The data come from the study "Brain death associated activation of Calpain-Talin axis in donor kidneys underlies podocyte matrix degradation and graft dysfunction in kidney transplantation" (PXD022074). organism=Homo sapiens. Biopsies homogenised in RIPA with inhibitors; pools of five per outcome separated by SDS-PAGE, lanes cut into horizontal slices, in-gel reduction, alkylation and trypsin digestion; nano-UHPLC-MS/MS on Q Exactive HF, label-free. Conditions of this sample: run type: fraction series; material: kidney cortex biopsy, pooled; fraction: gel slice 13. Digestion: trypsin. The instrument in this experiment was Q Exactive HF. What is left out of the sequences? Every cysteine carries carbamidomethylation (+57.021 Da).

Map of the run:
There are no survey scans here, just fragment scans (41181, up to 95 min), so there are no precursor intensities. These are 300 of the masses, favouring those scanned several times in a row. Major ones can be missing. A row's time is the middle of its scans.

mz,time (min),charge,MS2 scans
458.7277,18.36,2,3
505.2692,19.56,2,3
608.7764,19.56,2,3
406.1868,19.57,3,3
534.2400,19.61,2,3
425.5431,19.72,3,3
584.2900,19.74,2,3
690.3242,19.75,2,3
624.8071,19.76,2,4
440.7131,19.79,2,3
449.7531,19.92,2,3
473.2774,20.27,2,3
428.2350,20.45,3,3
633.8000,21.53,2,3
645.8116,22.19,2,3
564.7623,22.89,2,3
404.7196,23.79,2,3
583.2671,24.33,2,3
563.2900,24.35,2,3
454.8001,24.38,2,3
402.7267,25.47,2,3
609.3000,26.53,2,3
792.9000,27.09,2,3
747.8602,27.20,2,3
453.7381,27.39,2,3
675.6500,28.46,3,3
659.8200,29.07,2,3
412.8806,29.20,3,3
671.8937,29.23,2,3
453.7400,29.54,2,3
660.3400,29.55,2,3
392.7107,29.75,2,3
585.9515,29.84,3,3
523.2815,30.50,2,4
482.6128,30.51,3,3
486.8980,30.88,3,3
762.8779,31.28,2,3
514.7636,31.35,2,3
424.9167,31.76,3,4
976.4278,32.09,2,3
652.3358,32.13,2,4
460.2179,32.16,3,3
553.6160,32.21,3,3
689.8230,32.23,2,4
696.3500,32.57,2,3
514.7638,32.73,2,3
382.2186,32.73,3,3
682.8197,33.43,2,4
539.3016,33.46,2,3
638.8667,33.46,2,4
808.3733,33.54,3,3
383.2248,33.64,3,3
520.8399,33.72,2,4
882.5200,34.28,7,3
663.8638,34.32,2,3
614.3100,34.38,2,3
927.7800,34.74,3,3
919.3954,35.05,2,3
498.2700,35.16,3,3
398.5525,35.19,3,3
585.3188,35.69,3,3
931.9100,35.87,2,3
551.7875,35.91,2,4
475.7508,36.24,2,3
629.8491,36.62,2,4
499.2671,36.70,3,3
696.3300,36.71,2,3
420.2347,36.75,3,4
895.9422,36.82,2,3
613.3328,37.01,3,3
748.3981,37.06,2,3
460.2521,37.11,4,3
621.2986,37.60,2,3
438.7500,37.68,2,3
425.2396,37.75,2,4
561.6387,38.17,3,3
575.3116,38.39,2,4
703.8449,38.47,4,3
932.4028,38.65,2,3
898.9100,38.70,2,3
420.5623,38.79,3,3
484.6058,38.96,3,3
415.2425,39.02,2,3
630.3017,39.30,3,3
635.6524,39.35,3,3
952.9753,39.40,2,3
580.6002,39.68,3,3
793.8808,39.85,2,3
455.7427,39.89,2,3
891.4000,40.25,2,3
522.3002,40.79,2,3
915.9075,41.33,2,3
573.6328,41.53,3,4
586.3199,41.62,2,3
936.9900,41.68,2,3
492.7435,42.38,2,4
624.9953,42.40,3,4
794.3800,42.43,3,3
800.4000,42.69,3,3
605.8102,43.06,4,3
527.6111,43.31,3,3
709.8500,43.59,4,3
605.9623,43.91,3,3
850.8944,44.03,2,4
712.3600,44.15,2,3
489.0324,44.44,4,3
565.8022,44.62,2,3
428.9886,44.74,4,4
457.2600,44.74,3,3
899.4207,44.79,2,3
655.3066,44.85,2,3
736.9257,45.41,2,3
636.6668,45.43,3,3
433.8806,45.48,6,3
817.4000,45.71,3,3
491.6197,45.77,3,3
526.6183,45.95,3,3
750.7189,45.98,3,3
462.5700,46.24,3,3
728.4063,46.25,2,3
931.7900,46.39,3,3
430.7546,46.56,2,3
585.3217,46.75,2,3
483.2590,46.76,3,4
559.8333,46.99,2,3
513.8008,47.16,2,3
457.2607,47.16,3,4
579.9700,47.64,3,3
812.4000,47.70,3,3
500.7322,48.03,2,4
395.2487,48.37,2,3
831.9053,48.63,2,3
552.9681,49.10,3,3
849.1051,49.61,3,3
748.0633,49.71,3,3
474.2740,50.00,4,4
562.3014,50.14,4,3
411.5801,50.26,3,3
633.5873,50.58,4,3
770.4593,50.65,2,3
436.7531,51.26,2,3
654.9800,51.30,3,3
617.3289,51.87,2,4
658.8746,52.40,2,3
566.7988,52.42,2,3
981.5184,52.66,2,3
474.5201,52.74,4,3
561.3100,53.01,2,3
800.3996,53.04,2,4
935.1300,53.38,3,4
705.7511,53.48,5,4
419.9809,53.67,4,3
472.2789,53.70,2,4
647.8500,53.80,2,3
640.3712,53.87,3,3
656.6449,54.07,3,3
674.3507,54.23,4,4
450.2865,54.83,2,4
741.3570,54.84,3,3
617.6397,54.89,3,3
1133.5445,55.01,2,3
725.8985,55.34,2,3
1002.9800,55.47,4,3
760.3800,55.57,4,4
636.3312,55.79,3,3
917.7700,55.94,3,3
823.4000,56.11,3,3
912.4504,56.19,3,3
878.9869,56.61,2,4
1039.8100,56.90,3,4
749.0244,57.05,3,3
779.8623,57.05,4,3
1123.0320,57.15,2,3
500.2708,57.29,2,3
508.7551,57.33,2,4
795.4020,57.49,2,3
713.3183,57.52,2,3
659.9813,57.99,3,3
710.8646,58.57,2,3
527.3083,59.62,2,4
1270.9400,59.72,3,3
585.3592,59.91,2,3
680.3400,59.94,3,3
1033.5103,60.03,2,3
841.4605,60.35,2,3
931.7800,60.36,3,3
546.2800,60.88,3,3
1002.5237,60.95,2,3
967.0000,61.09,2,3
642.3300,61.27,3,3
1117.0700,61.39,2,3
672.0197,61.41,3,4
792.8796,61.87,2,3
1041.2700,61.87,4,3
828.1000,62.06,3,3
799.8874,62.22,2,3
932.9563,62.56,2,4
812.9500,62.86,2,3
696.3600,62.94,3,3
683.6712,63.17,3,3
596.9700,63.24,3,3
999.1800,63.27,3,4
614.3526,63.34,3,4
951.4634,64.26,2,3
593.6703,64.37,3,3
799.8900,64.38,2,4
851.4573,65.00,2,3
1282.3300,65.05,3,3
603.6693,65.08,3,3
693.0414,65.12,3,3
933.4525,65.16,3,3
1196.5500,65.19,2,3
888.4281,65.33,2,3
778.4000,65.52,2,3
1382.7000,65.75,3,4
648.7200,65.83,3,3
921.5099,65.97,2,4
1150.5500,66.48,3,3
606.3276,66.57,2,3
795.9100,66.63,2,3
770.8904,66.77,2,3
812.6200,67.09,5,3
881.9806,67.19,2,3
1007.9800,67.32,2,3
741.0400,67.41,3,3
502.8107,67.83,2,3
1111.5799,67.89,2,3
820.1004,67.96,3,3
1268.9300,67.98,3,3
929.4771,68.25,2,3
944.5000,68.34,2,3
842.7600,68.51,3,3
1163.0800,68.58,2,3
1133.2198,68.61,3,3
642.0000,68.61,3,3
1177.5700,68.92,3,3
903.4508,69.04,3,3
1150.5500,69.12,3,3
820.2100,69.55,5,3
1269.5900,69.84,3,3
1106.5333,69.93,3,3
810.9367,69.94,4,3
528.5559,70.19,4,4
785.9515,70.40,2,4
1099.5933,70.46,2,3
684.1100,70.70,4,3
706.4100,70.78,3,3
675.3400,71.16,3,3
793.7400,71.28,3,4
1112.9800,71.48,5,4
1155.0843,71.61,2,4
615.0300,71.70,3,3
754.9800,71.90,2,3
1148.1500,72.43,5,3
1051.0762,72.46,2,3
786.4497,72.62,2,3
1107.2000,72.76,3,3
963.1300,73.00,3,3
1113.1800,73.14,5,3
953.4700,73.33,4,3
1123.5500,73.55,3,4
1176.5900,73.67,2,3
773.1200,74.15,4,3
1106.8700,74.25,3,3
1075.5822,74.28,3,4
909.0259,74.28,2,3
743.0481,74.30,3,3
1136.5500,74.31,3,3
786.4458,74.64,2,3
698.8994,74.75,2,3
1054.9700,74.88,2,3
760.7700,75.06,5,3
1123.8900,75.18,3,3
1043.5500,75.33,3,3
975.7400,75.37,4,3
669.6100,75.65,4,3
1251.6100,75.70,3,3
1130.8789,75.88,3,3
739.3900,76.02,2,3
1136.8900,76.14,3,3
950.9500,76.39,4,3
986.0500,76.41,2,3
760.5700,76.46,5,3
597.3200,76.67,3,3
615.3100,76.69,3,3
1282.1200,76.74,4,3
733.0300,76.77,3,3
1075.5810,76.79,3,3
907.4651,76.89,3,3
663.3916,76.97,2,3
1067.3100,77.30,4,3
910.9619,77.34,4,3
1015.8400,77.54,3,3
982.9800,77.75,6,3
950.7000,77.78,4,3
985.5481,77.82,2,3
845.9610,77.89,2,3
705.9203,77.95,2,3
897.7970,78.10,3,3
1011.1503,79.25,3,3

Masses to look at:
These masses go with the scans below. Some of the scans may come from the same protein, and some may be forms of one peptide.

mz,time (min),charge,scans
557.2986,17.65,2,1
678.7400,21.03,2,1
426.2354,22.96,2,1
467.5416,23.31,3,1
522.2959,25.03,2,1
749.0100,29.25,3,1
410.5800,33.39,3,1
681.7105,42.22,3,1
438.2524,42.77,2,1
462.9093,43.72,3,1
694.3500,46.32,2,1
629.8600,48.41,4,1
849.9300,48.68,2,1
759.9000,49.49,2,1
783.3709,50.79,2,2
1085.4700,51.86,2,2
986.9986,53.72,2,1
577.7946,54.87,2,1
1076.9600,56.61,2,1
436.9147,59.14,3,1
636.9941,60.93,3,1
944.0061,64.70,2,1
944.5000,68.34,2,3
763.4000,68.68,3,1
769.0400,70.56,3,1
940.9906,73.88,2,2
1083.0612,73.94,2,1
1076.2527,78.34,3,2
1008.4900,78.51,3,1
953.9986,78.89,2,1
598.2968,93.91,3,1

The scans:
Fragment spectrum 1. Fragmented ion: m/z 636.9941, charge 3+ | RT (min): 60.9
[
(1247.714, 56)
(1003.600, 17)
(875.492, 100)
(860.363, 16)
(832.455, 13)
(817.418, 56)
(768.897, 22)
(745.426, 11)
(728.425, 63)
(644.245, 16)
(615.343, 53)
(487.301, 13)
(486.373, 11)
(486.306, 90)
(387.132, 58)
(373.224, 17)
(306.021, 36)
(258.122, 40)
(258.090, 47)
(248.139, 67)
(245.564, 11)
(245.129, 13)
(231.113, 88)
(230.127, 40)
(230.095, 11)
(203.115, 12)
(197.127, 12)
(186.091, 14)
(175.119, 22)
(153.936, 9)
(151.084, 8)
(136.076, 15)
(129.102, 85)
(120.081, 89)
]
Fragment matches:
175.119	y1 +R
486.306	y4 +PTL
615.343	y5 +E
728.425	y6 +L
875.492	y7 +F
1003.600	y8 +K
1247.714	y10 +PF
768.897	y12++ +CE
817.418	y13++ +P
258.122	b2-H2O
644.245	b5-H2O
248.139	a2
230.095	int. PC-CO
245.129	int. FP
258.090	int. PC
373.224	int. PFK
387.132	int. PCE
120.081	immonium F
Candidate peptides:
- QFPCEPFKFLEPTLR (prob. 99%)
Protein: Aspartate--tRNA ligase, cytoplasmic (DARS1, P14868)

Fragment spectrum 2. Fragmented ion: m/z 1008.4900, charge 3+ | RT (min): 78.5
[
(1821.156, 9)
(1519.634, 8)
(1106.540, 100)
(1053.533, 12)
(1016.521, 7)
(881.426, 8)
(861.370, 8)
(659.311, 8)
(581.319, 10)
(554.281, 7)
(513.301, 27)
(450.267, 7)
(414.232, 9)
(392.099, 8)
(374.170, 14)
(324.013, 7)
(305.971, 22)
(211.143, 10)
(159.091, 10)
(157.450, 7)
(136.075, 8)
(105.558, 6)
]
Fragment matches:
450.267	y4
1106.540	y11
414.232	b4
513.301	b5 +V
861.370	y17-NH3++
374.170	int. PEF
659.311	int. PEFVW
159.091	immonium W
Candidate peptides:
- DKVAVPEFVWLAACCAVPGGGWAMGFVK at M+1 (prob. 60%)
Protein: Endonuclease domain-containing 1 protein (ENDOD1, O94919), if the peptide is right

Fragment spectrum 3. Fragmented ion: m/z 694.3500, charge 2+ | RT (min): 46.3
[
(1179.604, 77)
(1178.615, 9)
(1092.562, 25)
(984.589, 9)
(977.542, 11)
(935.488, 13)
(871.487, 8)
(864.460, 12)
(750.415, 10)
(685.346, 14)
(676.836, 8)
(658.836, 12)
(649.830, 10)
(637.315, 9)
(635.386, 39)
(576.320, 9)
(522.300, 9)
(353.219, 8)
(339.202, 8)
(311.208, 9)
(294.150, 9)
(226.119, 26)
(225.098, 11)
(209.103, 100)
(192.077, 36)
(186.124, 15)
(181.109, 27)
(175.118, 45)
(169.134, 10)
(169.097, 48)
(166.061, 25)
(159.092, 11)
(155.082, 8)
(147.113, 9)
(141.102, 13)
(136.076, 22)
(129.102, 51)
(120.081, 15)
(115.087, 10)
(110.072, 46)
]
Fragment matches:
175.118	y1 +R
522.300	y4 +ISF
635.386	y5 +I
750.415	y6 +D
977.542	y8 +NI
1092.562	y9 +N[Deamidated]
1179.604	y10 +S
658.836	y11++ +H
209.103	b2 +AH
649.830	y11-H2O++
181.109	a2
685.346	parent-H2O++
225.098	int. HS
110.072	immonium H
120.081	immonium F
Candidate peptides:
- AHSN[Deamidated]NIDIISFR (prob. 95%)
Protein: Alanine--glyoxylate aminotransferase 2, mitochondrial (AGXT2, Q9BYV1)

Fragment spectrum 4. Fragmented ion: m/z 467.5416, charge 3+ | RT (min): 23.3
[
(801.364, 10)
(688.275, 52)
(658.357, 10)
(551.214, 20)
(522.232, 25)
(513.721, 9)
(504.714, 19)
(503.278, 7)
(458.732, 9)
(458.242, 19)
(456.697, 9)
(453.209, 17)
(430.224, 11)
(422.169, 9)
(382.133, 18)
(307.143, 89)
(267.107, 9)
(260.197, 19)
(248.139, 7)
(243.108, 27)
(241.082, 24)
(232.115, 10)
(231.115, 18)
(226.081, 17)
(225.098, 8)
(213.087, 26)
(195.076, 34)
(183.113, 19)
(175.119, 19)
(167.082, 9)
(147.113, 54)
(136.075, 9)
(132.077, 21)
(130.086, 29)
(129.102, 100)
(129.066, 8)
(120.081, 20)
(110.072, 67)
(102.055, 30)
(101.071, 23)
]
Fragment matches:
147.113	y1 +K
307.143	y2 +C
422.169	y3 +D
551.214	y4 +E
688.275	y5 +H
801.364	y6 +I
522.232	y8++ +NQ
129.102	y1-H2O
130.086	y1-NH3
267.107	y4-H2O++
456.697	y7-NH3++
513.721	y8-NH3++
241.082	b2-H2O
102.055	a1
243.108	int. NQ
382.133	int. HED
101.071	immonium Q
110.072	immonium H
Candidate peptides:
- EEVNQIHEDCK (prob. 99%)
Protein: Alanine--glyoxylate aminotransferase 2, mitochondrial (AGXT2, Q9BYV1)

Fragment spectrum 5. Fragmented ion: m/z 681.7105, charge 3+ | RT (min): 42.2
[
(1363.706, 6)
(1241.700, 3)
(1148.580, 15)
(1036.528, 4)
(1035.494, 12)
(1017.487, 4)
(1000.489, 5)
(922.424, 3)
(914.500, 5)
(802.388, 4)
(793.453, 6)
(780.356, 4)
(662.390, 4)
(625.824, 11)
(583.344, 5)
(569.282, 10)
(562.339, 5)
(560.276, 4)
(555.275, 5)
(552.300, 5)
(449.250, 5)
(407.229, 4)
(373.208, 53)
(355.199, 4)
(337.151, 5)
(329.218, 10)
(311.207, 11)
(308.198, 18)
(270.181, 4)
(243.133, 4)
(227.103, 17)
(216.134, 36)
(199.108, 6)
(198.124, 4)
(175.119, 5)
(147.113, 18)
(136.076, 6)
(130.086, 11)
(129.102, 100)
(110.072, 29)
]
Fragment matches:
147.113	y1 +K
373.208	y3 +PE
583.344	y5 +PL
914.500	y16++
216.134	b2 +SK
329.218	b3 +L
802.388	b7
1000.489	b9 +PT
569.282	b10++ +H
625.824	b11++ +L
1363.706	b12 +I
129.102	y1-H2O
130.086	y1-NH3
355.199	y3-H2O
662.390	y6-H2O
198.124	b2-H2O
199.108	b2-NH3
311.207	b3-H2O
560.276	b10-H2O++
227.103	int. PE
243.133	int. LE
308.198	int. IPP
449.250	int. PTHL
110.072	immonium H
Candidate peptides:
- SKLEESQPTHLIPPLPEK (prob. 99%)
Protein: Sorting nexin-30 (SNX30, Q5VWJ9)

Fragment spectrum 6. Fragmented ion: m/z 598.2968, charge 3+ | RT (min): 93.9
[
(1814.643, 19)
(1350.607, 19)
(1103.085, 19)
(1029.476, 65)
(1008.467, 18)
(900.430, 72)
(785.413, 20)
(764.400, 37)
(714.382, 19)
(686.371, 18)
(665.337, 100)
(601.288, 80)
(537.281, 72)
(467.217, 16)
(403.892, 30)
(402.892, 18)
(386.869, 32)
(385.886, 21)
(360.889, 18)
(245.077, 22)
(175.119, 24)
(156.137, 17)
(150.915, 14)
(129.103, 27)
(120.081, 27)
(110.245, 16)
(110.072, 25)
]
Fragment matches:
175.119	y1 +R
537.281	y5
665.337	y6 +Q
764.400	y7 +V
1008.467	y9 +DE
601.288	b6
714.382	b7 +I
785.413	b8 +A
900.430	b9 +D
1029.476	b10 +E
245.077	int. DE
120.081	immonium F
Candidate peptides:
- ARGGVCIADEVQTGFGR (prob. 99%)
Protein: Alanine--glyoxylate aminotransferase 2, mitochondrial (AGXT2, Q9BYV1)

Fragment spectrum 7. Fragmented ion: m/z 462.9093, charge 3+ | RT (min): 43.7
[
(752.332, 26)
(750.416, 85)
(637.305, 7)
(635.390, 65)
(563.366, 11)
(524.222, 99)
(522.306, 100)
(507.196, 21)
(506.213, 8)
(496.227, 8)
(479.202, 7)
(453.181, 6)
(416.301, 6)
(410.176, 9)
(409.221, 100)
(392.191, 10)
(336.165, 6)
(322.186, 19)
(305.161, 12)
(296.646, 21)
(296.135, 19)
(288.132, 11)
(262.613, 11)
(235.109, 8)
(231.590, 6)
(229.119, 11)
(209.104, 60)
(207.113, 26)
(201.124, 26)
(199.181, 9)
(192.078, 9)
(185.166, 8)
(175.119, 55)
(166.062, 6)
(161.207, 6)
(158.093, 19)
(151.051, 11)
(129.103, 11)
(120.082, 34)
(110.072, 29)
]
Compared with scan 3, the neutral mass is about 0.98 Da lighter. Shared peaks include scan 3's b2, y1, y4, y5 and y6.
Fragment matches:
175.119	y1 +R
322.186	y2 +F
409.221	y3 +S
522.306	y4 +I
635.390	y5 +I
750.416	y6 +D
209.104	b2 +AH
296.135	b3 +S
410.176	b4 +N
524.222	b5 +N
262.613	b5++
637.305	b6 +I
752.332	b7 +D
158.093	y1-NH3
305.161	y2-NH3
392.191	y3-NH3
506.213	b5-H2O
507.196	b5-NH3
496.227	a5
201.124	int. IS
207.113	int. SF-CO
229.119	int. ID
235.109	int. SF
453.181	int. HSNN
110.072	immonium H
120.082	immonium F
Candidate peptides:
- AHSNNIDIISFR (prob. 99%)
Protein: Alanine--glyoxylate aminotransferase 2, mitochondrial (AGXT2, Q9BYV1)

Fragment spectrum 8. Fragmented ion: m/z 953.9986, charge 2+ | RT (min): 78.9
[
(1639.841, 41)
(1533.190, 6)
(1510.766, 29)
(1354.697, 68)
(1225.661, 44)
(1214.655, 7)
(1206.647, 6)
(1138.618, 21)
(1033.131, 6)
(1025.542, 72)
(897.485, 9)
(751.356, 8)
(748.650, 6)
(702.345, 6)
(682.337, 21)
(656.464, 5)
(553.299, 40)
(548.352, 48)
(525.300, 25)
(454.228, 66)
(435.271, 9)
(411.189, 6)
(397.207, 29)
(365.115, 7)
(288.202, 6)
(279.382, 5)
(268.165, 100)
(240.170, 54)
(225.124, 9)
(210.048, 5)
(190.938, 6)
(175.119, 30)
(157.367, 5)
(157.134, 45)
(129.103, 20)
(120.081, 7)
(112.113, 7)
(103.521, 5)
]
Fragment matches:
175.119	y1 +R
288.202	y2 +L
435.271	y3 +F
548.352	y4 +I
897.485	y7 +YAD
1025.542	y9 +AG
1138.618	y10 +L
1225.661	y11 +S
1354.697	y12 +E
1510.766	y14 +GV
1639.841	y15 +E
268.165	b2 +[Delta:H(2)C(2)]-IQ
397.207	b3 +E
454.228	b4 +G
553.299	b5 +V
682.337	b6 +E
751.356	b7-H2O
112.113	a1
240.170	a2
525.300	a5
120.081	immonium F
Candidate peptides:
- [Delta:H(2)C(2)]-IQEGVESLAGYADIFLR (prob. 90%)
Protein: Propionyl-CoA carboxylase beta chain, mitochondrial (PCCB, P05166)

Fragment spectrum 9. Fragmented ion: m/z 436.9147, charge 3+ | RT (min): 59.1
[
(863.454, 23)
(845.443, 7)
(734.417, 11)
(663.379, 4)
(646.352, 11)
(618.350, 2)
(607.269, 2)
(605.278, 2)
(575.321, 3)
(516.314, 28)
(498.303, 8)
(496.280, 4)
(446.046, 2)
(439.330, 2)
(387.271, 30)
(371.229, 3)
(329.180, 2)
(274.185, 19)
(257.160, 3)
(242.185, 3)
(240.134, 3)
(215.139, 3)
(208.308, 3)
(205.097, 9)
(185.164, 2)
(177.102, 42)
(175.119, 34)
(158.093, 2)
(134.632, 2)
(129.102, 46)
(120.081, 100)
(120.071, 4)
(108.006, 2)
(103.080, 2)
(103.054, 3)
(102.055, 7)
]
Fragment matches:
175.119	y1 +R
274.185	y2 +V
387.271	y3 +L
516.314	y4 +E
663.379	y5 +F
734.417	y6 +A
863.454	y7 +E
496.280	y8++ +K
205.097	b2 +GF
575.321	b5 +LKE
646.352	b6 +A
158.093	y1-NH3
257.160	y2-NH3
498.303	y4-H2O
845.443	y7-H2O
177.102	a2
242.185	int. LK
329.180	int. KEA
371.229	int. LKE
102.055	immonium E
120.081	immonium F
Candidate peptides:
- GFLKEAFELVR (prob. 99%)
Protein: Alanine--glyoxylate aminotransferase 2, mitochondrial (AGXT2, Q9BYV1)

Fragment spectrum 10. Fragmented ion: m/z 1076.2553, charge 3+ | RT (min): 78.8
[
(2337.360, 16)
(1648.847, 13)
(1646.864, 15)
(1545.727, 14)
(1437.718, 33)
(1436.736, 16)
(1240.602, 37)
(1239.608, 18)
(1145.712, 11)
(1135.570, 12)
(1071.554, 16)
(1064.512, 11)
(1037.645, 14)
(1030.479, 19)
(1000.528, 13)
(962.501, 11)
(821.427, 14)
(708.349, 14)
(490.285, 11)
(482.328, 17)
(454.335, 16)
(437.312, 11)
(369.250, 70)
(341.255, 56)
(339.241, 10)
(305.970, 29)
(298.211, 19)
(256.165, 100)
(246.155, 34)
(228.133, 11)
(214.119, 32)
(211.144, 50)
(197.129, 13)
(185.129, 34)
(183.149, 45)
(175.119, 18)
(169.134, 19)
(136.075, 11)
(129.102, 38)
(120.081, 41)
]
Fragment matches:
175.119	y1 +R
246.155	y2 +A
490.285	y4 +LM
708.349	y6 +AM[Oxidation]
821.427	y7 +L
1064.512	y9 +NE
1135.570	y10 +A
185.129	b2 +LA
256.165	b3 +A
369.250	b4 +L
482.328	b5 +L
1145.712	b11
1000.528	y9-CH4SO
1071.554	y10-CH4SO
1545.727	y15-CH4SO
341.255	a4
454.335	a5
298.211	int. ALL
339.241	int. PLK
120.081	immonium F
Candidate peptides:
- LAALLPEPLKVIFLVNSGSEANELAM[Oxidation]LMAR (prob. 85%)
Protein: Alanine--glyoxylate aminotransferase 2, mitochondrial (AGXT2, Q9BYV1)

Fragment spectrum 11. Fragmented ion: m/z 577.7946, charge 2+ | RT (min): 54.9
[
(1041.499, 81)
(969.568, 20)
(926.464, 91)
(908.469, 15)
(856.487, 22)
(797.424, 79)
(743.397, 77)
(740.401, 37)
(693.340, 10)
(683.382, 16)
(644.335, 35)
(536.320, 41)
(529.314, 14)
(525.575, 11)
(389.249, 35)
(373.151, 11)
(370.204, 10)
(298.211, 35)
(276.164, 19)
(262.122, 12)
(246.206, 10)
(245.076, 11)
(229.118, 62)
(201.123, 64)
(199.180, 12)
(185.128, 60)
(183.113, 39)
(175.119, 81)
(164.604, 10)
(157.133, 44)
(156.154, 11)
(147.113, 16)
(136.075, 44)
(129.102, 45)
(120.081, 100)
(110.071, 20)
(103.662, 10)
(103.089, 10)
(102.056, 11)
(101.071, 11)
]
Fragment matches:
175.119	y1 +R
276.164	y2 +T
389.249	y3 +L
536.320	y4 +F
683.382	y5 +F
740.401	y6 +G
797.424	y7 +G
926.464	y8 +E
1041.499	y9 +D
229.118	b2 +LD
908.469	y8-H2O
201.123	a2
245.076	int. DE
102.056	immonium E
120.081	immonium F
Candidate peptides:
- LDEGGFFLTR (prob. 99%)
Protein: Tyrosine-protein kinase FRK (FRK, P42685)
Another precursor seems to contribute: LALLVDTVGPR/2 at m/z 577.35, with b2 185.128, b3 298.211, y6 644.335, y7 743.397, y8 856.487, y9 969.568

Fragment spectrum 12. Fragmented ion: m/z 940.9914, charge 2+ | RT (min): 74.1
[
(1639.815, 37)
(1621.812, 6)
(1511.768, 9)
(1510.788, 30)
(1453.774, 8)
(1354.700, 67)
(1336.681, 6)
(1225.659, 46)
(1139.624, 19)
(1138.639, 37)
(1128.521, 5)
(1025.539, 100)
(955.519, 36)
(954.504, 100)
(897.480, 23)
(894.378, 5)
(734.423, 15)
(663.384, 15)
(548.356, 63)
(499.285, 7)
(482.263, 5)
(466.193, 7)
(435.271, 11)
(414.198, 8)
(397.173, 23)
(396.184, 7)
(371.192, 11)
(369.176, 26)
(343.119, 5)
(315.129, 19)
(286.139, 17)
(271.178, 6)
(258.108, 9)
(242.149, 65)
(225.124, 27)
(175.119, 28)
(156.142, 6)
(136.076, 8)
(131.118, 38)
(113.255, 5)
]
Compared with scan 8, this peptide measures about 26.01 Da lighter. Recurring here: scan 8's y3, y4, y7, y9, y11, y12, y14 and y15. Shifted by that mass: scan 8's b2 to 242.149, b3 to 371.192.
Fragment matches:
175.119	y1 +R
435.271	y3 +FL
548.356	y4 +I
663.384	y5 +D
734.423	y6 +A
897.480	y7 +Y
954.504	y8 +G
1025.539	y9 +A
1225.659	y11 +SL
1354.700	y12 +E
1453.774	y13 +V
1510.788	y14 +G
1639.815	y15 +E
242.149	b2 +IQ
371.192	b3 +E
271.178	y2-NH3
1336.681	y12-H2O
1621.812	y15-H2O
225.124	b2-NH3
258.108	int. QE
286.139	int. EGV
315.129	int. QEG
414.198	int. QEGV
136.076	immonium Y
Candidate peptides:
- IQEGVESLAGYADIFLR (prob. 99%)
Protein: Propionyl-CoA carboxylase beta chain, mitochondrial (PCCB, P05166)

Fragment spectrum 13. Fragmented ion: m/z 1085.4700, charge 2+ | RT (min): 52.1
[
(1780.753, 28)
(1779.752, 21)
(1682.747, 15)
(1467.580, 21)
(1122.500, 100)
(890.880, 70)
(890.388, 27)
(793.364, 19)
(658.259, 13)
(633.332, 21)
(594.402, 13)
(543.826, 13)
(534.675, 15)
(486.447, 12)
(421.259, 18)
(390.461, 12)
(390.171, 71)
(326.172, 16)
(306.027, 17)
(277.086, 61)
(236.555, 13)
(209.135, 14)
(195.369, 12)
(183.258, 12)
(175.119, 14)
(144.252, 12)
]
Fragment matches:
175.119	y1 +R
421.259	y3 +VF
633.332	y5 +PD
793.364	y6 +C
1122.500	y9 +PTM
1779.752	y16
890.388	y16++
277.086	b2 +M[Oxidation]E
390.171	b3 +L
326.172	b3-CH4SO
1780.753	y16 M+1
Candidate peptides:
- M[Oxidation]ELPGGTGCQPTMCPDVFR at M+1 (prob. 85%)
Protein: Alanine--glyoxylate aminotransferase 2, mitochondrial (AGXT2, Q9BYV1)

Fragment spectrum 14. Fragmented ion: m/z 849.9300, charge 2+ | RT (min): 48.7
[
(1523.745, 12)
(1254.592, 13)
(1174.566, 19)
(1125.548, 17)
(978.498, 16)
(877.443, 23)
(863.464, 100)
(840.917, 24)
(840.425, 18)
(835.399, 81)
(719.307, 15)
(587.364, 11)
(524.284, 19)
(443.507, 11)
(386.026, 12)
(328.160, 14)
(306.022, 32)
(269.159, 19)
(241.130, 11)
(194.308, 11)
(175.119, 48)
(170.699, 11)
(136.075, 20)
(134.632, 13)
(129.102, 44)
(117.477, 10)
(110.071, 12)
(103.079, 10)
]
Fragment matches:
175.119	y1 +R
524.284	y4 +YSV
863.464	y7 +LPE
978.498	y8 +D
1125.548	y9 +F
1254.592	y10 +E
835.399	b7
1174.566	b10 +LPE
1523.745	b13 +YSV
328.160	b3-NH3
840.425	parent-H2O++
840.917	parent-NH3++
136.075	immonium Y
Candidate peptides:
- STRVEFDLPEYSVR at M+1 (prob. 90%)
Protein: Sorting nexin-30 (SNX30, Q5VWJ9)

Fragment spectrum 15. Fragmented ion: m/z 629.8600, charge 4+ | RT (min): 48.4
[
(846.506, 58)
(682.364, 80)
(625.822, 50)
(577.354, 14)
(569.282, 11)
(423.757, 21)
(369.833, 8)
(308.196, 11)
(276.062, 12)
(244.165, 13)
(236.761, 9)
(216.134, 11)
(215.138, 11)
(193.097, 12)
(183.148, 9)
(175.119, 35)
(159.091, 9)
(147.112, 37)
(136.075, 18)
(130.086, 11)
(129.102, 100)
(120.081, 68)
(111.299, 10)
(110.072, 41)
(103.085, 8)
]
Relative to scan 5, this peptide measures about 473.30 Da heavier. The peaks in common include that scan's b2, b10++, b11++ and y1. Moved by the same mass: that scan's y3 to 846.506 (y7 here).
Fragment matches:
147.112	y1 +K
846.506	y7
423.757	y7++
577.354	y10++ +PPL
216.134	b2 +SK
569.282	b10++
625.822	b11++ +L
682.364	b12++ +I
129.102	y1-H2O
130.086	y1-NH3
308.196	int. IPP
110.072	immonium H
120.081	immonium F
Candidate peptides:
- SKLEESQPTHLIPPLPEKFVVK (prob. 90%)
Protein: Sorting nexin-30 (SNX30, Q5VWJ9)

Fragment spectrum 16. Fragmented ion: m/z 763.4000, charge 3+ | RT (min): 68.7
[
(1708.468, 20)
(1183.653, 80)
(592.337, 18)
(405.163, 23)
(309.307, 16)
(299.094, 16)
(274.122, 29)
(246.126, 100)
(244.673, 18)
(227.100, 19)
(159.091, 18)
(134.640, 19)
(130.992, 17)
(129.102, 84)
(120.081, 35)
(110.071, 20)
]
Fragment matches:
1183.653	y10
592.337	y10++
274.122	b2 +CL
405.163	b3 +M
129.102	y1-H2O
246.126	a2
159.091	immonium W
Candidate peptides:
- CLMAWESIIPLLQEKQEAK at M+1 (prob. 60%)
Protein: Sorting nexin-30 (SNX30, Q5VWJ9), if the peptide is right

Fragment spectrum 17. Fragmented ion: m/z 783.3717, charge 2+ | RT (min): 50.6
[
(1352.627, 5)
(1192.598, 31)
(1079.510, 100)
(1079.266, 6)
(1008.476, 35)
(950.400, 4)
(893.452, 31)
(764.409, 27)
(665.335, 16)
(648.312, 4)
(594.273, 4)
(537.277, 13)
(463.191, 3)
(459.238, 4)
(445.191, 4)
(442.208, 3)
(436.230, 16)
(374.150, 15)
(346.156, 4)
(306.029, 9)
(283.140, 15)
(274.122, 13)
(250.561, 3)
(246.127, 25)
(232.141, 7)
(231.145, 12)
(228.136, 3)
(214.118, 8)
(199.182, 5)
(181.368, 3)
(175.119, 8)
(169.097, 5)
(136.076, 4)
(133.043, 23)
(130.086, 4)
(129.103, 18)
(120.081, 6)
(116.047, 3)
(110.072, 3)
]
Against scan 6, the neutral mass is about 227.14 Da lighter. Recurring here: scan 6's y1, y5, y6, y7 and y9. Moved by the same mass: that scan's b6 to 374.150 (b4 here).
Fragment matches:
175.119	y1 +R
232.141	y2 +G
436.230	y4 +GF
537.277	y5 +T
665.335	y6 +Q
764.409	y7 +V
893.452	y8 +E
1008.476	y9 +D
1079.510	y10 +A
1192.598	y11 +I
1352.627	y12 +C
214.118	b3 +GGV
374.150	b4 +C
648.312	y6-NH3
346.156	a4
228.136	int. VQ
246.127	int. CI-CO
274.122	int. CI
120.081	immonium F
133.043	immonium C(cam)
Candidate peptides:
- GGVCIADEVQTGFGR (prob. 99%)
Protein: Alanine--glyoxylate aminotransferase 2, mitochondrial (AGXT2, Q9BYV1)

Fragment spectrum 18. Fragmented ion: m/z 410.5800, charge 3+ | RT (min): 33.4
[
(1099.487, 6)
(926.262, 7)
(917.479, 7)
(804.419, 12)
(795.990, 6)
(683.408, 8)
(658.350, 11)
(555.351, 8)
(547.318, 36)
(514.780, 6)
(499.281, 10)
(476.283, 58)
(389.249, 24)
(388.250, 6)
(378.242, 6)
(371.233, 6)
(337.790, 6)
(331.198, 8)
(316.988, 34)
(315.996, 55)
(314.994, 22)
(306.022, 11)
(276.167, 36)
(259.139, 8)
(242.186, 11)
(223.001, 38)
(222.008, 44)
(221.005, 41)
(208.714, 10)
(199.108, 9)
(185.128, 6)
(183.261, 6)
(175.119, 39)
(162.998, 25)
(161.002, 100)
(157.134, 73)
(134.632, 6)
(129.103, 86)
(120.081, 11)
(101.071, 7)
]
Fragment matches:
175.119	y1 +R
276.167	y2 +T
389.249	y3 +L
476.283	y4 +S
547.318	y5 +A
804.419	y7 +EQ
185.128	b2 +AI
555.351	b5 +KIE
683.408	b6 +Q
259.139	y2-NH3
658.350	y6-NH3
157.134	a2
101.071	immonium Q
Candidate peptides:
- AIKIEQASLTR (prob. 99%)
Protein: Antiviral innate immune response effector IFIT1 (IFIT1, P09914)

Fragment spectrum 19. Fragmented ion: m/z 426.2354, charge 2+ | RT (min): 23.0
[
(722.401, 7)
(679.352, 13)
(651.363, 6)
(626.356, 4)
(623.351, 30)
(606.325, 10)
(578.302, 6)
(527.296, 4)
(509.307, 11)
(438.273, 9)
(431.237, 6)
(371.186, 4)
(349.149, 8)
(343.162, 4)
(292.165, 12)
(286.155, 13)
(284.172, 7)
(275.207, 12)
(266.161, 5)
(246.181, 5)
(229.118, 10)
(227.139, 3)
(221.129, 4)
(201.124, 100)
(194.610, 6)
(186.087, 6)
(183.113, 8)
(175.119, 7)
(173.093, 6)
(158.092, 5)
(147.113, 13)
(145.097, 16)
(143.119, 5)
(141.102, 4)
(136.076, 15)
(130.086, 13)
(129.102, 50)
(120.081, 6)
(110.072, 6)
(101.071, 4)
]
Fragment matches:
147.113	y1 +K
275.207	y2 +K
438.273	y3 +Y
509.307	y4 +A
623.351	y5 +N
229.118	b2 +DL
343.162	b3 +N
129.102	y1-H2O
130.086	y1-NH3
606.325	y5-NH3
201.124	a2
158.092	int. NA-CO
186.087	int. NA
292.165	int. YK
349.149	int. NAY
136.076	immonium Y
Candidate peptides:
- DLNAYKK (prob. 99%)
Protein: Sorting nexin-30 (SNX30, Q5VWJ9)

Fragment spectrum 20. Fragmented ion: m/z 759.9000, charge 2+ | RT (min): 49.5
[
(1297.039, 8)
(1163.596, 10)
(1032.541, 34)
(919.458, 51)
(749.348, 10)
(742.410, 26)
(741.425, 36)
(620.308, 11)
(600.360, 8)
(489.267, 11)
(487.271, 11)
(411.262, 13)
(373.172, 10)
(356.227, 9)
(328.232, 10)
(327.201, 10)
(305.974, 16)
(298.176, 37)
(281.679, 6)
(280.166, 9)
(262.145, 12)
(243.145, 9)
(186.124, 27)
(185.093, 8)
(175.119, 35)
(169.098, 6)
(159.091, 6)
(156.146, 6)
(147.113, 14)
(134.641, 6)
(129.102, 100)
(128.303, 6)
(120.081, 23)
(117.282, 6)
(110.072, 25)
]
Fragment matches:
147.113	y1 +K
489.267	y4 +VQD
620.308	y5 +M
749.348	y6 +E
919.458	y8 +GI
1032.541	y9 +I
186.124	b2 +GK
243.145	b3 +G
356.227	b4 +L
487.271	b5 +M
600.360	b6 +I
129.102	y1-H2O
373.172	y3-NH3
169.098	b2-NH3
Candidate peptides:
- GKGLMIGIEMVQDK (prob. 90%)
Protein: Alanine--glyoxylate aminotransferase 2, mitochondrial (AGXT2, Q9BYV1)

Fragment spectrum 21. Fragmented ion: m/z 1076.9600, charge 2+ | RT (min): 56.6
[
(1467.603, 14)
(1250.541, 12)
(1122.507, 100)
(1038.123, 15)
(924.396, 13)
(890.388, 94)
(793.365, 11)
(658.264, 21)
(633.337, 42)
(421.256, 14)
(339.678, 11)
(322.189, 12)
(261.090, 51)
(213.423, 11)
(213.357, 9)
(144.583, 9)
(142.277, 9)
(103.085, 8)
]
Fragment matches:
322.189	y2 +FR
421.256	y3 +V
633.337	y5 +PD
793.365	y6 +C
924.396	y7 +M
1122.507	y9 +PT
1250.541	y10 +Q
1467.603	y12 +GC
890.388	y16++
261.090	b2 +ME
Candidate peptides:
- MELPGGTGCQPTMCPDVFR (prob. 90%)
Protein: Alanine--glyoxylate aminotransferase 2, mitochondrial (AGXT2, Q9BYV1)

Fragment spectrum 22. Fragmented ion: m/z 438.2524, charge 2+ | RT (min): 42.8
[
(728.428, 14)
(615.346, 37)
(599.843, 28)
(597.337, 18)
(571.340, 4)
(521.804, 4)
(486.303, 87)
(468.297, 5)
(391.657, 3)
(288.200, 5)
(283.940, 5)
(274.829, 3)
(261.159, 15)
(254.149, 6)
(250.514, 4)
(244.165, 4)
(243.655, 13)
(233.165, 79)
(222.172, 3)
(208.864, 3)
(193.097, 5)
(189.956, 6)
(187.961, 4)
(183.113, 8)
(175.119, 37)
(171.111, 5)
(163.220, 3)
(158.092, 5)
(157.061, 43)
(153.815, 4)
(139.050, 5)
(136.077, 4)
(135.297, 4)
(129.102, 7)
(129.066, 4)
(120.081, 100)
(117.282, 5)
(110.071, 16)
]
Against scan 1, this peptide measures about 1033.47 Da lighter. Shared peaks include scan 1's y1, y4, y5 and y6.
Fragment matches:
175.119	y1 +R
288.200	y2 +L
486.303	y4 +PT
243.655	y4++
615.346	y5 +E
728.428	y6 +L
261.159	b2 +FL
158.092	y1-NH3
468.297	y4-H2O
597.337	y5-H2O
233.165	a2
120.081	immonium F
Candidate peptides:
- FLEPTLR (prob. 98%)
Protein: Aspartate--tRNA ligase, cytoplasmic (DARS1, P14868)

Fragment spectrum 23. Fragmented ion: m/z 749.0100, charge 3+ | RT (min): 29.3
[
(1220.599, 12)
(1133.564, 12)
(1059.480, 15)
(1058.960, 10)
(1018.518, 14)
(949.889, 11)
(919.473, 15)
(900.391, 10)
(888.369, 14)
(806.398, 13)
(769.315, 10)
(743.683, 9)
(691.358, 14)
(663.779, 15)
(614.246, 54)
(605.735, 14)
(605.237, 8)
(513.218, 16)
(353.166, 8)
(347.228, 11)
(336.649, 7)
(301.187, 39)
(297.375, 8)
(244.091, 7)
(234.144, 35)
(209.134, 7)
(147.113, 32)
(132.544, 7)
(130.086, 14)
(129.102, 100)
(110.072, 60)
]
Fragment matches:
147.113	y1 +K
234.144	y2 +S
347.228	y3 +L
691.358	y6 +SQE
919.473	y8 +ID
1133.564	y10 +DV
1220.599	y11 +S
1058.960	y19++
888.369	b8
513.218	b9++ +H
614.246	b11++ +SD
663.779	b12++ +V
129.102	y1-H2O
130.086	y1-NH3
900.391	y16-NH3++
605.237	b11-H2O++
605.735	b11-NH3++
769.315	b14-NH3++
244.091	int. NE
110.072	immonium H
Candidate peptides:
- KANDESNEHSDVIDSQELSK (prob. 99%)
Protein: Osteopontin (SPP1, P10451)

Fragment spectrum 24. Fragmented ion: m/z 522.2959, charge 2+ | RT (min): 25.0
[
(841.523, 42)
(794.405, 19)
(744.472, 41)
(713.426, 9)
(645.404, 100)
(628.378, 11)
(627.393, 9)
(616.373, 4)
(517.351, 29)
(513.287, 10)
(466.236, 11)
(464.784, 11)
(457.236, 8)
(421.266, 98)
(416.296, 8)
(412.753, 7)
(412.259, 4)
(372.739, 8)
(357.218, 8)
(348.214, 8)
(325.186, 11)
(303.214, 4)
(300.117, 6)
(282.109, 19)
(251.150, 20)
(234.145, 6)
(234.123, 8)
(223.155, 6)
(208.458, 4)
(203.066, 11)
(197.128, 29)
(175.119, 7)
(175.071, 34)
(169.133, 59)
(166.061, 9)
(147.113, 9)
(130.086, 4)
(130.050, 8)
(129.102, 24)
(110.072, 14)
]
Fragment matches:
147.113	y1 +K
303.214	y2 +R
416.296	y3 +I
645.404	y5 +QT
744.472	y6 +V
372.739	y6++
841.523	y7 +P
421.266	y7++
464.784	y8++ +S
203.066	b2 +DS
300.117	b3 +P
129.102	y1-H2O
130.086	y1-NH3
627.393	y5-H2O
628.378	y5-NH3
412.259	y7-H2O++
412.753	y7-NH3++
282.109	b3-H2O
175.071	a2
513.287	parent-H2O++
169.133	int. PV-CO
197.128	int. PV
325.186	int. PVQ
Candidate peptides:
- DSPVQTIRK (prob. 99%)
Protein: Alanine--glyoxylate aminotransferase 2, mitochondrial (AGXT2, Q9BYV1)

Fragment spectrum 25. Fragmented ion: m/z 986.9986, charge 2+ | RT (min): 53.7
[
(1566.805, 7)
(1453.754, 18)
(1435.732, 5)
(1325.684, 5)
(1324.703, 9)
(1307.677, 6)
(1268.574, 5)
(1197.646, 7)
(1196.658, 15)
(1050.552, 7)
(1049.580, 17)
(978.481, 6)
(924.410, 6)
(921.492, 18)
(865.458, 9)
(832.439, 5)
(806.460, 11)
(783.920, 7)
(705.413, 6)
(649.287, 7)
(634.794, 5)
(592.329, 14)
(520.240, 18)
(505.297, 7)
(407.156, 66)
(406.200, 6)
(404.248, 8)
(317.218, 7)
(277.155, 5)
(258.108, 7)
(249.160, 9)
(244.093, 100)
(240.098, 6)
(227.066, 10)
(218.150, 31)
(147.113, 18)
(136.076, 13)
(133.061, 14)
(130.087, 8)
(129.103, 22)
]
Fragment matches:
147.113	y1 +K
218.150	y2 +A
317.218	y3 +V
404.248	y4 +S
505.297	y5 +T
592.329	y6 +S
705.413	y7 +L
806.460	y8 +T
921.492	y9 +D
1049.580	y10 +K
1196.658	y11 +F
1324.703	y12 +Q
1453.754	y13 +E
783.920	y14++ +I
865.458	y15++ +Y
244.093	b2 +DQ
407.156	b3 +Y
520.240	b4 +I
649.287	b5 +E
924.410	b7 +QF
1268.574	b10 +KDT
634.794	b10++
129.103	y1-H2O
130.087	y1-NH3
1307.677	y12-NH3
1435.732	y13-H2O
227.066	b2-NH3
978.481	parent-NH3++
240.098	int. EQ-H2O
249.160	int. YI-CO
258.108	int. EQ
277.155	int. YI
406.200	int. YIE
136.076	immonium Y
Candidate peptides:
- DQYIEQFKDTLSTSVAK (prob. 99%)
Protein: Alanine--glyoxylate aminotransferase 2, mitochondrial (AGXT2, Q9BYV1)

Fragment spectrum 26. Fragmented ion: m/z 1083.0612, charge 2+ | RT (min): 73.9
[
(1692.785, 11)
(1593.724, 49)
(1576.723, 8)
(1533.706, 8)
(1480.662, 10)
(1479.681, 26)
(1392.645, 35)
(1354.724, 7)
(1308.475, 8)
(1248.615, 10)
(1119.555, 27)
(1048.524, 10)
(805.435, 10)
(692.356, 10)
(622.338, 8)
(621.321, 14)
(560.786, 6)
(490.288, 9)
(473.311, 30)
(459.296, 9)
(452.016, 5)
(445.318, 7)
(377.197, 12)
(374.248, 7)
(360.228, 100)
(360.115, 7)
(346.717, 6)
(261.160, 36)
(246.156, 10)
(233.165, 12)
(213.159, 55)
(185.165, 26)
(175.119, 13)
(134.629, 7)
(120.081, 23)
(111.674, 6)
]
Relative to scan 10, the neutral mass is about 1061.64 Da lighter. Recurring here: that scan's y1, y2 and y4.
Fragment matches:
175.119	y1 +R
246.156	y2 +A
377.197	y3 +M
490.288	y4 +L
621.321	y5 +M
692.356	y6 +A
805.435	y7 +L
1048.524	y9 +NE
1119.555	y10 +A
1248.615	y11 +E
1392.645	y13 +GS
1479.681	y14 +S
1593.724	y15 +N
1692.785	y16 +V
213.159	b2 +VI
360.228	b3 +F
473.311	b4 +L
1576.723	y15-NH3
185.165	a2
445.318	a4
233.165	int. IF-CO
261.160	int. IF
120.081	immonium F
Candidate peptides:
- VIFLVNSGSEANELAMLMAR (prob. 99%)
Protein: Alanine--glyoxylate aminotransferase 2, mitochondrial (AGXT2, Q9BYV1)

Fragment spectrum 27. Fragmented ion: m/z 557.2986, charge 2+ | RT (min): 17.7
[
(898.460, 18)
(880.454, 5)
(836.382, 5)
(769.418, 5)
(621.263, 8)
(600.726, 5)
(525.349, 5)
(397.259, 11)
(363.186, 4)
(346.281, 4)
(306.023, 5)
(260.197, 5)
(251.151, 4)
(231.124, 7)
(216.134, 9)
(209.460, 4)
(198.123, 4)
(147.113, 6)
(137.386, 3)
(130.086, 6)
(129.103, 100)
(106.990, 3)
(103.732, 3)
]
Fragment matches:
147.113	y1 +K
260.197	y2 +L
397.259	y3 +H
525.349	y4 +K
769.418	y6 +ED
898.460	y7 +E
216.134	b2 +SK
129.103	y1-H2O
130.086	y1-NH3
880.454	y7-H2O
198.123	b2-H2O
836.382	b7-H2O
Candidate peptides:
- SKEEDKHLK (prob. 99%)
Protein: Osteopontin (SPP1, P10451)

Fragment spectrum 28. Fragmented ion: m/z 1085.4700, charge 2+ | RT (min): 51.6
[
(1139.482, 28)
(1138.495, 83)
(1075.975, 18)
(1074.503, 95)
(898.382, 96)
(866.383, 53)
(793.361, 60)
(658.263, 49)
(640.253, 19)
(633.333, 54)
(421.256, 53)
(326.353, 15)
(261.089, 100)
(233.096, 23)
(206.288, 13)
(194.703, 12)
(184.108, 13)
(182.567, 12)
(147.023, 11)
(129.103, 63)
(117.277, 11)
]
Fragment matches:
421.256	y3 +VFR
633.333	y5 +PD
793.361	y6 +C
1138.495	y9 +PTM[Oxidation]
898.382	y16++
261.089	b2 +ME
1074.503	y9-CH4SO
866.383	y16-CH4SO++
233.096	a2
1075.975	parent-H2O++
Candidate peptides:
- MELPGGTGCQPTM[Oxidation]CPDVFR at M+1 (prob. 85%)
Protein: Alanine--glyoxylate aminotransferase 2, mitochondrial (AGXT2, Q9BYV1)

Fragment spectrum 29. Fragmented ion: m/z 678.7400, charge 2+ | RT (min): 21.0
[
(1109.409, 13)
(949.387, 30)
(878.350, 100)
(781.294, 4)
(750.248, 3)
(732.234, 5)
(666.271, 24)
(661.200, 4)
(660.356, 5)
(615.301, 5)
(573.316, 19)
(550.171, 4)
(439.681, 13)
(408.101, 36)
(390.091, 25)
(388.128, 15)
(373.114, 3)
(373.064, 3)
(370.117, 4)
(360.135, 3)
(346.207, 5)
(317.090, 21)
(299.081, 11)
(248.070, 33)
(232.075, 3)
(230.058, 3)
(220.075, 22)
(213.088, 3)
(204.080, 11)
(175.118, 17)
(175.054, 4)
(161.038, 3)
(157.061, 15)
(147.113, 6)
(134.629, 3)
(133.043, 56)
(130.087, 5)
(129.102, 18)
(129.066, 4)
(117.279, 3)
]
Fragment matches:
147.113	y1 +K
346.207	y3 +QA
666.271	y5 +CC
781.294	y6 +D
878.350	y7 +P
439.681	y7++
949.387	y8 +A
1109.409	y9 +C
248.070	b2 +CS
408.101	b3 +C
129.102	y1-H2O
130.087	y1-NH3
230.058	b2-H2O
390.091	b3-H2O
133.043	a1
220.075	a2
204.080	int. CA-CO
213.088	int. PD
232.075	int. CA
360.135	int. CQA
Candidate peptides:
- CSCAPDCCQAK (prob. 90%)
Protein: Alanine--glyoxylate aminotransferase 2, mitochondrial (AGXT2, Q9BYV1)

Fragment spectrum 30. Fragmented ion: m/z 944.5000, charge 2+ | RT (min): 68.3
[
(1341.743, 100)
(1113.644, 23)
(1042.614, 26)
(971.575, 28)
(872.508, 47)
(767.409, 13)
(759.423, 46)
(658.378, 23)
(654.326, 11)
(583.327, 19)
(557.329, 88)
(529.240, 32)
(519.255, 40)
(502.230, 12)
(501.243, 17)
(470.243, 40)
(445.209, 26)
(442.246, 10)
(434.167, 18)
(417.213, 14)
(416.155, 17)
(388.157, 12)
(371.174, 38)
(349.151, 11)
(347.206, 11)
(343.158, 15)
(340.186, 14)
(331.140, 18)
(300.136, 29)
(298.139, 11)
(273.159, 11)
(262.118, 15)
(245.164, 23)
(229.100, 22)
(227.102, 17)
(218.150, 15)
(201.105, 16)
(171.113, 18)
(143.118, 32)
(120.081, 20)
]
Fragment matches:
218.150	y2 +AK
557.329	y5 +PEI
658.378	y6 +T
759.423	y7 +T
872.508	y8 +I
971.575	y9 +V
1042.614	y10 +A
1113.644	y11 +A
1341.743	y13 +PM
171.113	b2 +GI
343.158	b4 +GN[Deamidated]
529.240	b6-H2O
143.118	a2
201.105	int. PM-CO
227.102	int. PE
229.100	int. PM
300.136	int. PMA
340.186	int. PEI
371.174	int. PMAA
470.243	int. PMAAV
583.327	int. PMAAVI
120.081	immonium F
Candidate peptides:
- GIGN[Deamidated]GFPMAAVITTPEIAK (prob. 98%)
Protein: Alanine--glyoxylate aminotransferase 2, mitochondrial (AGXT2, Q9BYV1)

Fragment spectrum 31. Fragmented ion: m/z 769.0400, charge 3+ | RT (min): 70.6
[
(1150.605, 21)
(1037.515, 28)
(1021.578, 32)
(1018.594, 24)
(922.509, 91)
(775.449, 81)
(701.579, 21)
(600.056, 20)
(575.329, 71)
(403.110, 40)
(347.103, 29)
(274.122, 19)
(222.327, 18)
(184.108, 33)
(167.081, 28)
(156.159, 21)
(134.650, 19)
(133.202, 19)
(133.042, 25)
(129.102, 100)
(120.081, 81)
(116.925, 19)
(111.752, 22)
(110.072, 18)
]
Fragment matches:
575.329	y5
775.449	y7 +SI
922.509	y8 +F
1021.578	y9 +V
403.110	b3-NH3
274.122	int. CI
347.103	int. CAD
120.081	immonium F
133.042	immonium C(cam)
Candidate peptides:
- QMCICADFEKVFSIGPVFR at M+1 (prob. 60%)
Protein: Aspartate--tRNA ligase, cytoplasmic (DARS1, P14868), if the peptide is right

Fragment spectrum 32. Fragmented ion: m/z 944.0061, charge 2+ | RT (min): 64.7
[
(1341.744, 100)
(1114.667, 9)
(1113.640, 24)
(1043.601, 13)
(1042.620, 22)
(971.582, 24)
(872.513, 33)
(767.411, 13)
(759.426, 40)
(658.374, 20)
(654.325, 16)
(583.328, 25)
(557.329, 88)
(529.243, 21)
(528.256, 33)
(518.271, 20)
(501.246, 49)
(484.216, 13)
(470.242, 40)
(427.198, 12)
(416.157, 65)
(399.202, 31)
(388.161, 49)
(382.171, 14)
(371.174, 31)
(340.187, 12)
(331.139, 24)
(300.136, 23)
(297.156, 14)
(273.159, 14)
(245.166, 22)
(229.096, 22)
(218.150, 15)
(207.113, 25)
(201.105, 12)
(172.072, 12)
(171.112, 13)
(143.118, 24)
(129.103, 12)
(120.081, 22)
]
Against scan 30, this peptide measures about 0.99 Da lighter. Shared peaks include that scan's y5, y6, y7, y8, y9, y10, y11 and y13.
Fragment matches:
218.150	y2 +AK
557.329	y5 +PEI
658.374	y6 +T
759.426	y7 +T
872.513	y8 +I
971.582	y9 +V
1042.620	y10 +A
1113.640	y11 +A
1341.744	y13 +PM
171.112	b2 +GI
399.202	b5 +GNG
129.103	y1-H2O
382.171	b5-NH3
528.256	b6-H2O
529.243	b6-NH3
143.118	a2
172.072	int. GN
300.136	int. PMA
340.187	int. PEI
371.174	int. PMAA
470.242	int. PMAAV
583.328	int. PMAAVI
120.081	immonium F
Candidate peptides:
- GIGNGFPMAAVITTPEIAK (prob. 99%)
Protein: Alanine--glyoxylate aminotransferase 2, mitochondrial (AGXT2, Q9BYV1)

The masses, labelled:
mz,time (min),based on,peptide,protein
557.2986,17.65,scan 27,SKEEDKHLK,SPP1
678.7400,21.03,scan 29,CSCAPDCCQAK,AGXT2
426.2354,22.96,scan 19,DLNAYKK,SNX30
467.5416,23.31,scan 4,EEVNQIHEDCK,AGXT2
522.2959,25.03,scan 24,DSPVQTIRK,AGXT2
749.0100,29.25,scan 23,KANDESNEHSDVIDSQELSK,SPP1
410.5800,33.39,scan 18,AIKIEQASLTR,IFIT1
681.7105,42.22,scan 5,SKLEESQPTHLIPPLPEK,SNX30
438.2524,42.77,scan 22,FLEPTLR,DARS1
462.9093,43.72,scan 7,AHSNNIDIISFR,AGXT2
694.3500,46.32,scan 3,AHSN[Deamidated]NIDIISFR,AGXT2
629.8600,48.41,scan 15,SKLEESQPTHLIPPLPEKFVVK,SNX30
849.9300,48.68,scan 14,STRVEFDLPEYSVR at M+1,SNX30
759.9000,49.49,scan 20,GKGLMIGIEMVQDK,AGXT2
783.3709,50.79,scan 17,GGVCIADEVQTGFGR,AGXT2
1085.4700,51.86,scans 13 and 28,M[Oxidation]ELPGGTGCQPTMCPDVFR at M+1,AGXT2
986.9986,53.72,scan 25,DQYIEQFKDTLSTSVAK,AGXT2
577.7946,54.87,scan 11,LDEGGFFLTR,FRK
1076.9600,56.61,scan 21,MELPGGTGCQPTMCPDVFR,AGXT2
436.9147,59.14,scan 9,GFLKEAFELVR,AGXT2
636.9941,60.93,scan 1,QFPCEPFKFLEPTLR,DARS1
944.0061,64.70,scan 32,GIGNGFPMAAVITTPEIAK,AGXT2
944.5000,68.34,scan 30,GIGN[Deamidated]GFPMAAVITTPEIAK,AGXT2
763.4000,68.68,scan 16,CLMAWESIIPLLQEKQEAK at M+1 (uncertain),"SNX30, if the peptide is right"
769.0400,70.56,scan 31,QMCICADFEKVFSIGPVFR at M+1 (uncertain),"DARS1, if the peptide is right"
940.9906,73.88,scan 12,IQEGVESLAGYADIFLR,PCCB
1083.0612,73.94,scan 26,VIFLVNSGSEANELAMLMAR,AGXT2
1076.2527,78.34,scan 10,LAALLPEPLKVIFLVNSGSEANELAM[Oxidation]LMAR,AGXT2
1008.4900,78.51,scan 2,DKVAVPEFVWLAACCAVPGGGWAMGFVK at M+1 (uncertain),"ENDOD1, if the peptide is right"
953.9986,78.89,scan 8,[Delta:H(2)C(2)]-IQEGVESLAGYADIFLR,PCCB
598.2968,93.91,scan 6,ARGGVCIADEVQTGFGR,AGXT2

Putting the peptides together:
- Scans 1 and 22: 2 peptides of Aspartate--tRNA ligase, cytoplasmic (DARS1, P14868). These scans cover residues 331-345 of its 501 residues. Scan 31 may belong here too.
- Scans 3, 4, 6, 7, 9, 10, 13, 17, 20, 21, 24, 25, 26, 28, 29, 30 and 32: 13 peptides of Alanine--glyoxylate aminotransferase 2, mitochondrial (AGXT2, Q9BYV1). These scans cover residues 153-194, 215-233, 243-279, 301-328, 351-369, 433-446 and 455-465 of its 514 residues.
- Scans 5, 14, 15 and 19: 4 peptides of Sorting nexin-30 (SNX30, Q5VWJ9). These scans cover residues 117-130, 141-162 and 207-213 of its 437 residues. Scan 16 may belong here too.
- Scans 23 and 27: 2 peptides of Osteopontin (SPP1, P10451). These scans cover residues 249-268 and 291-299 of its 314 residues.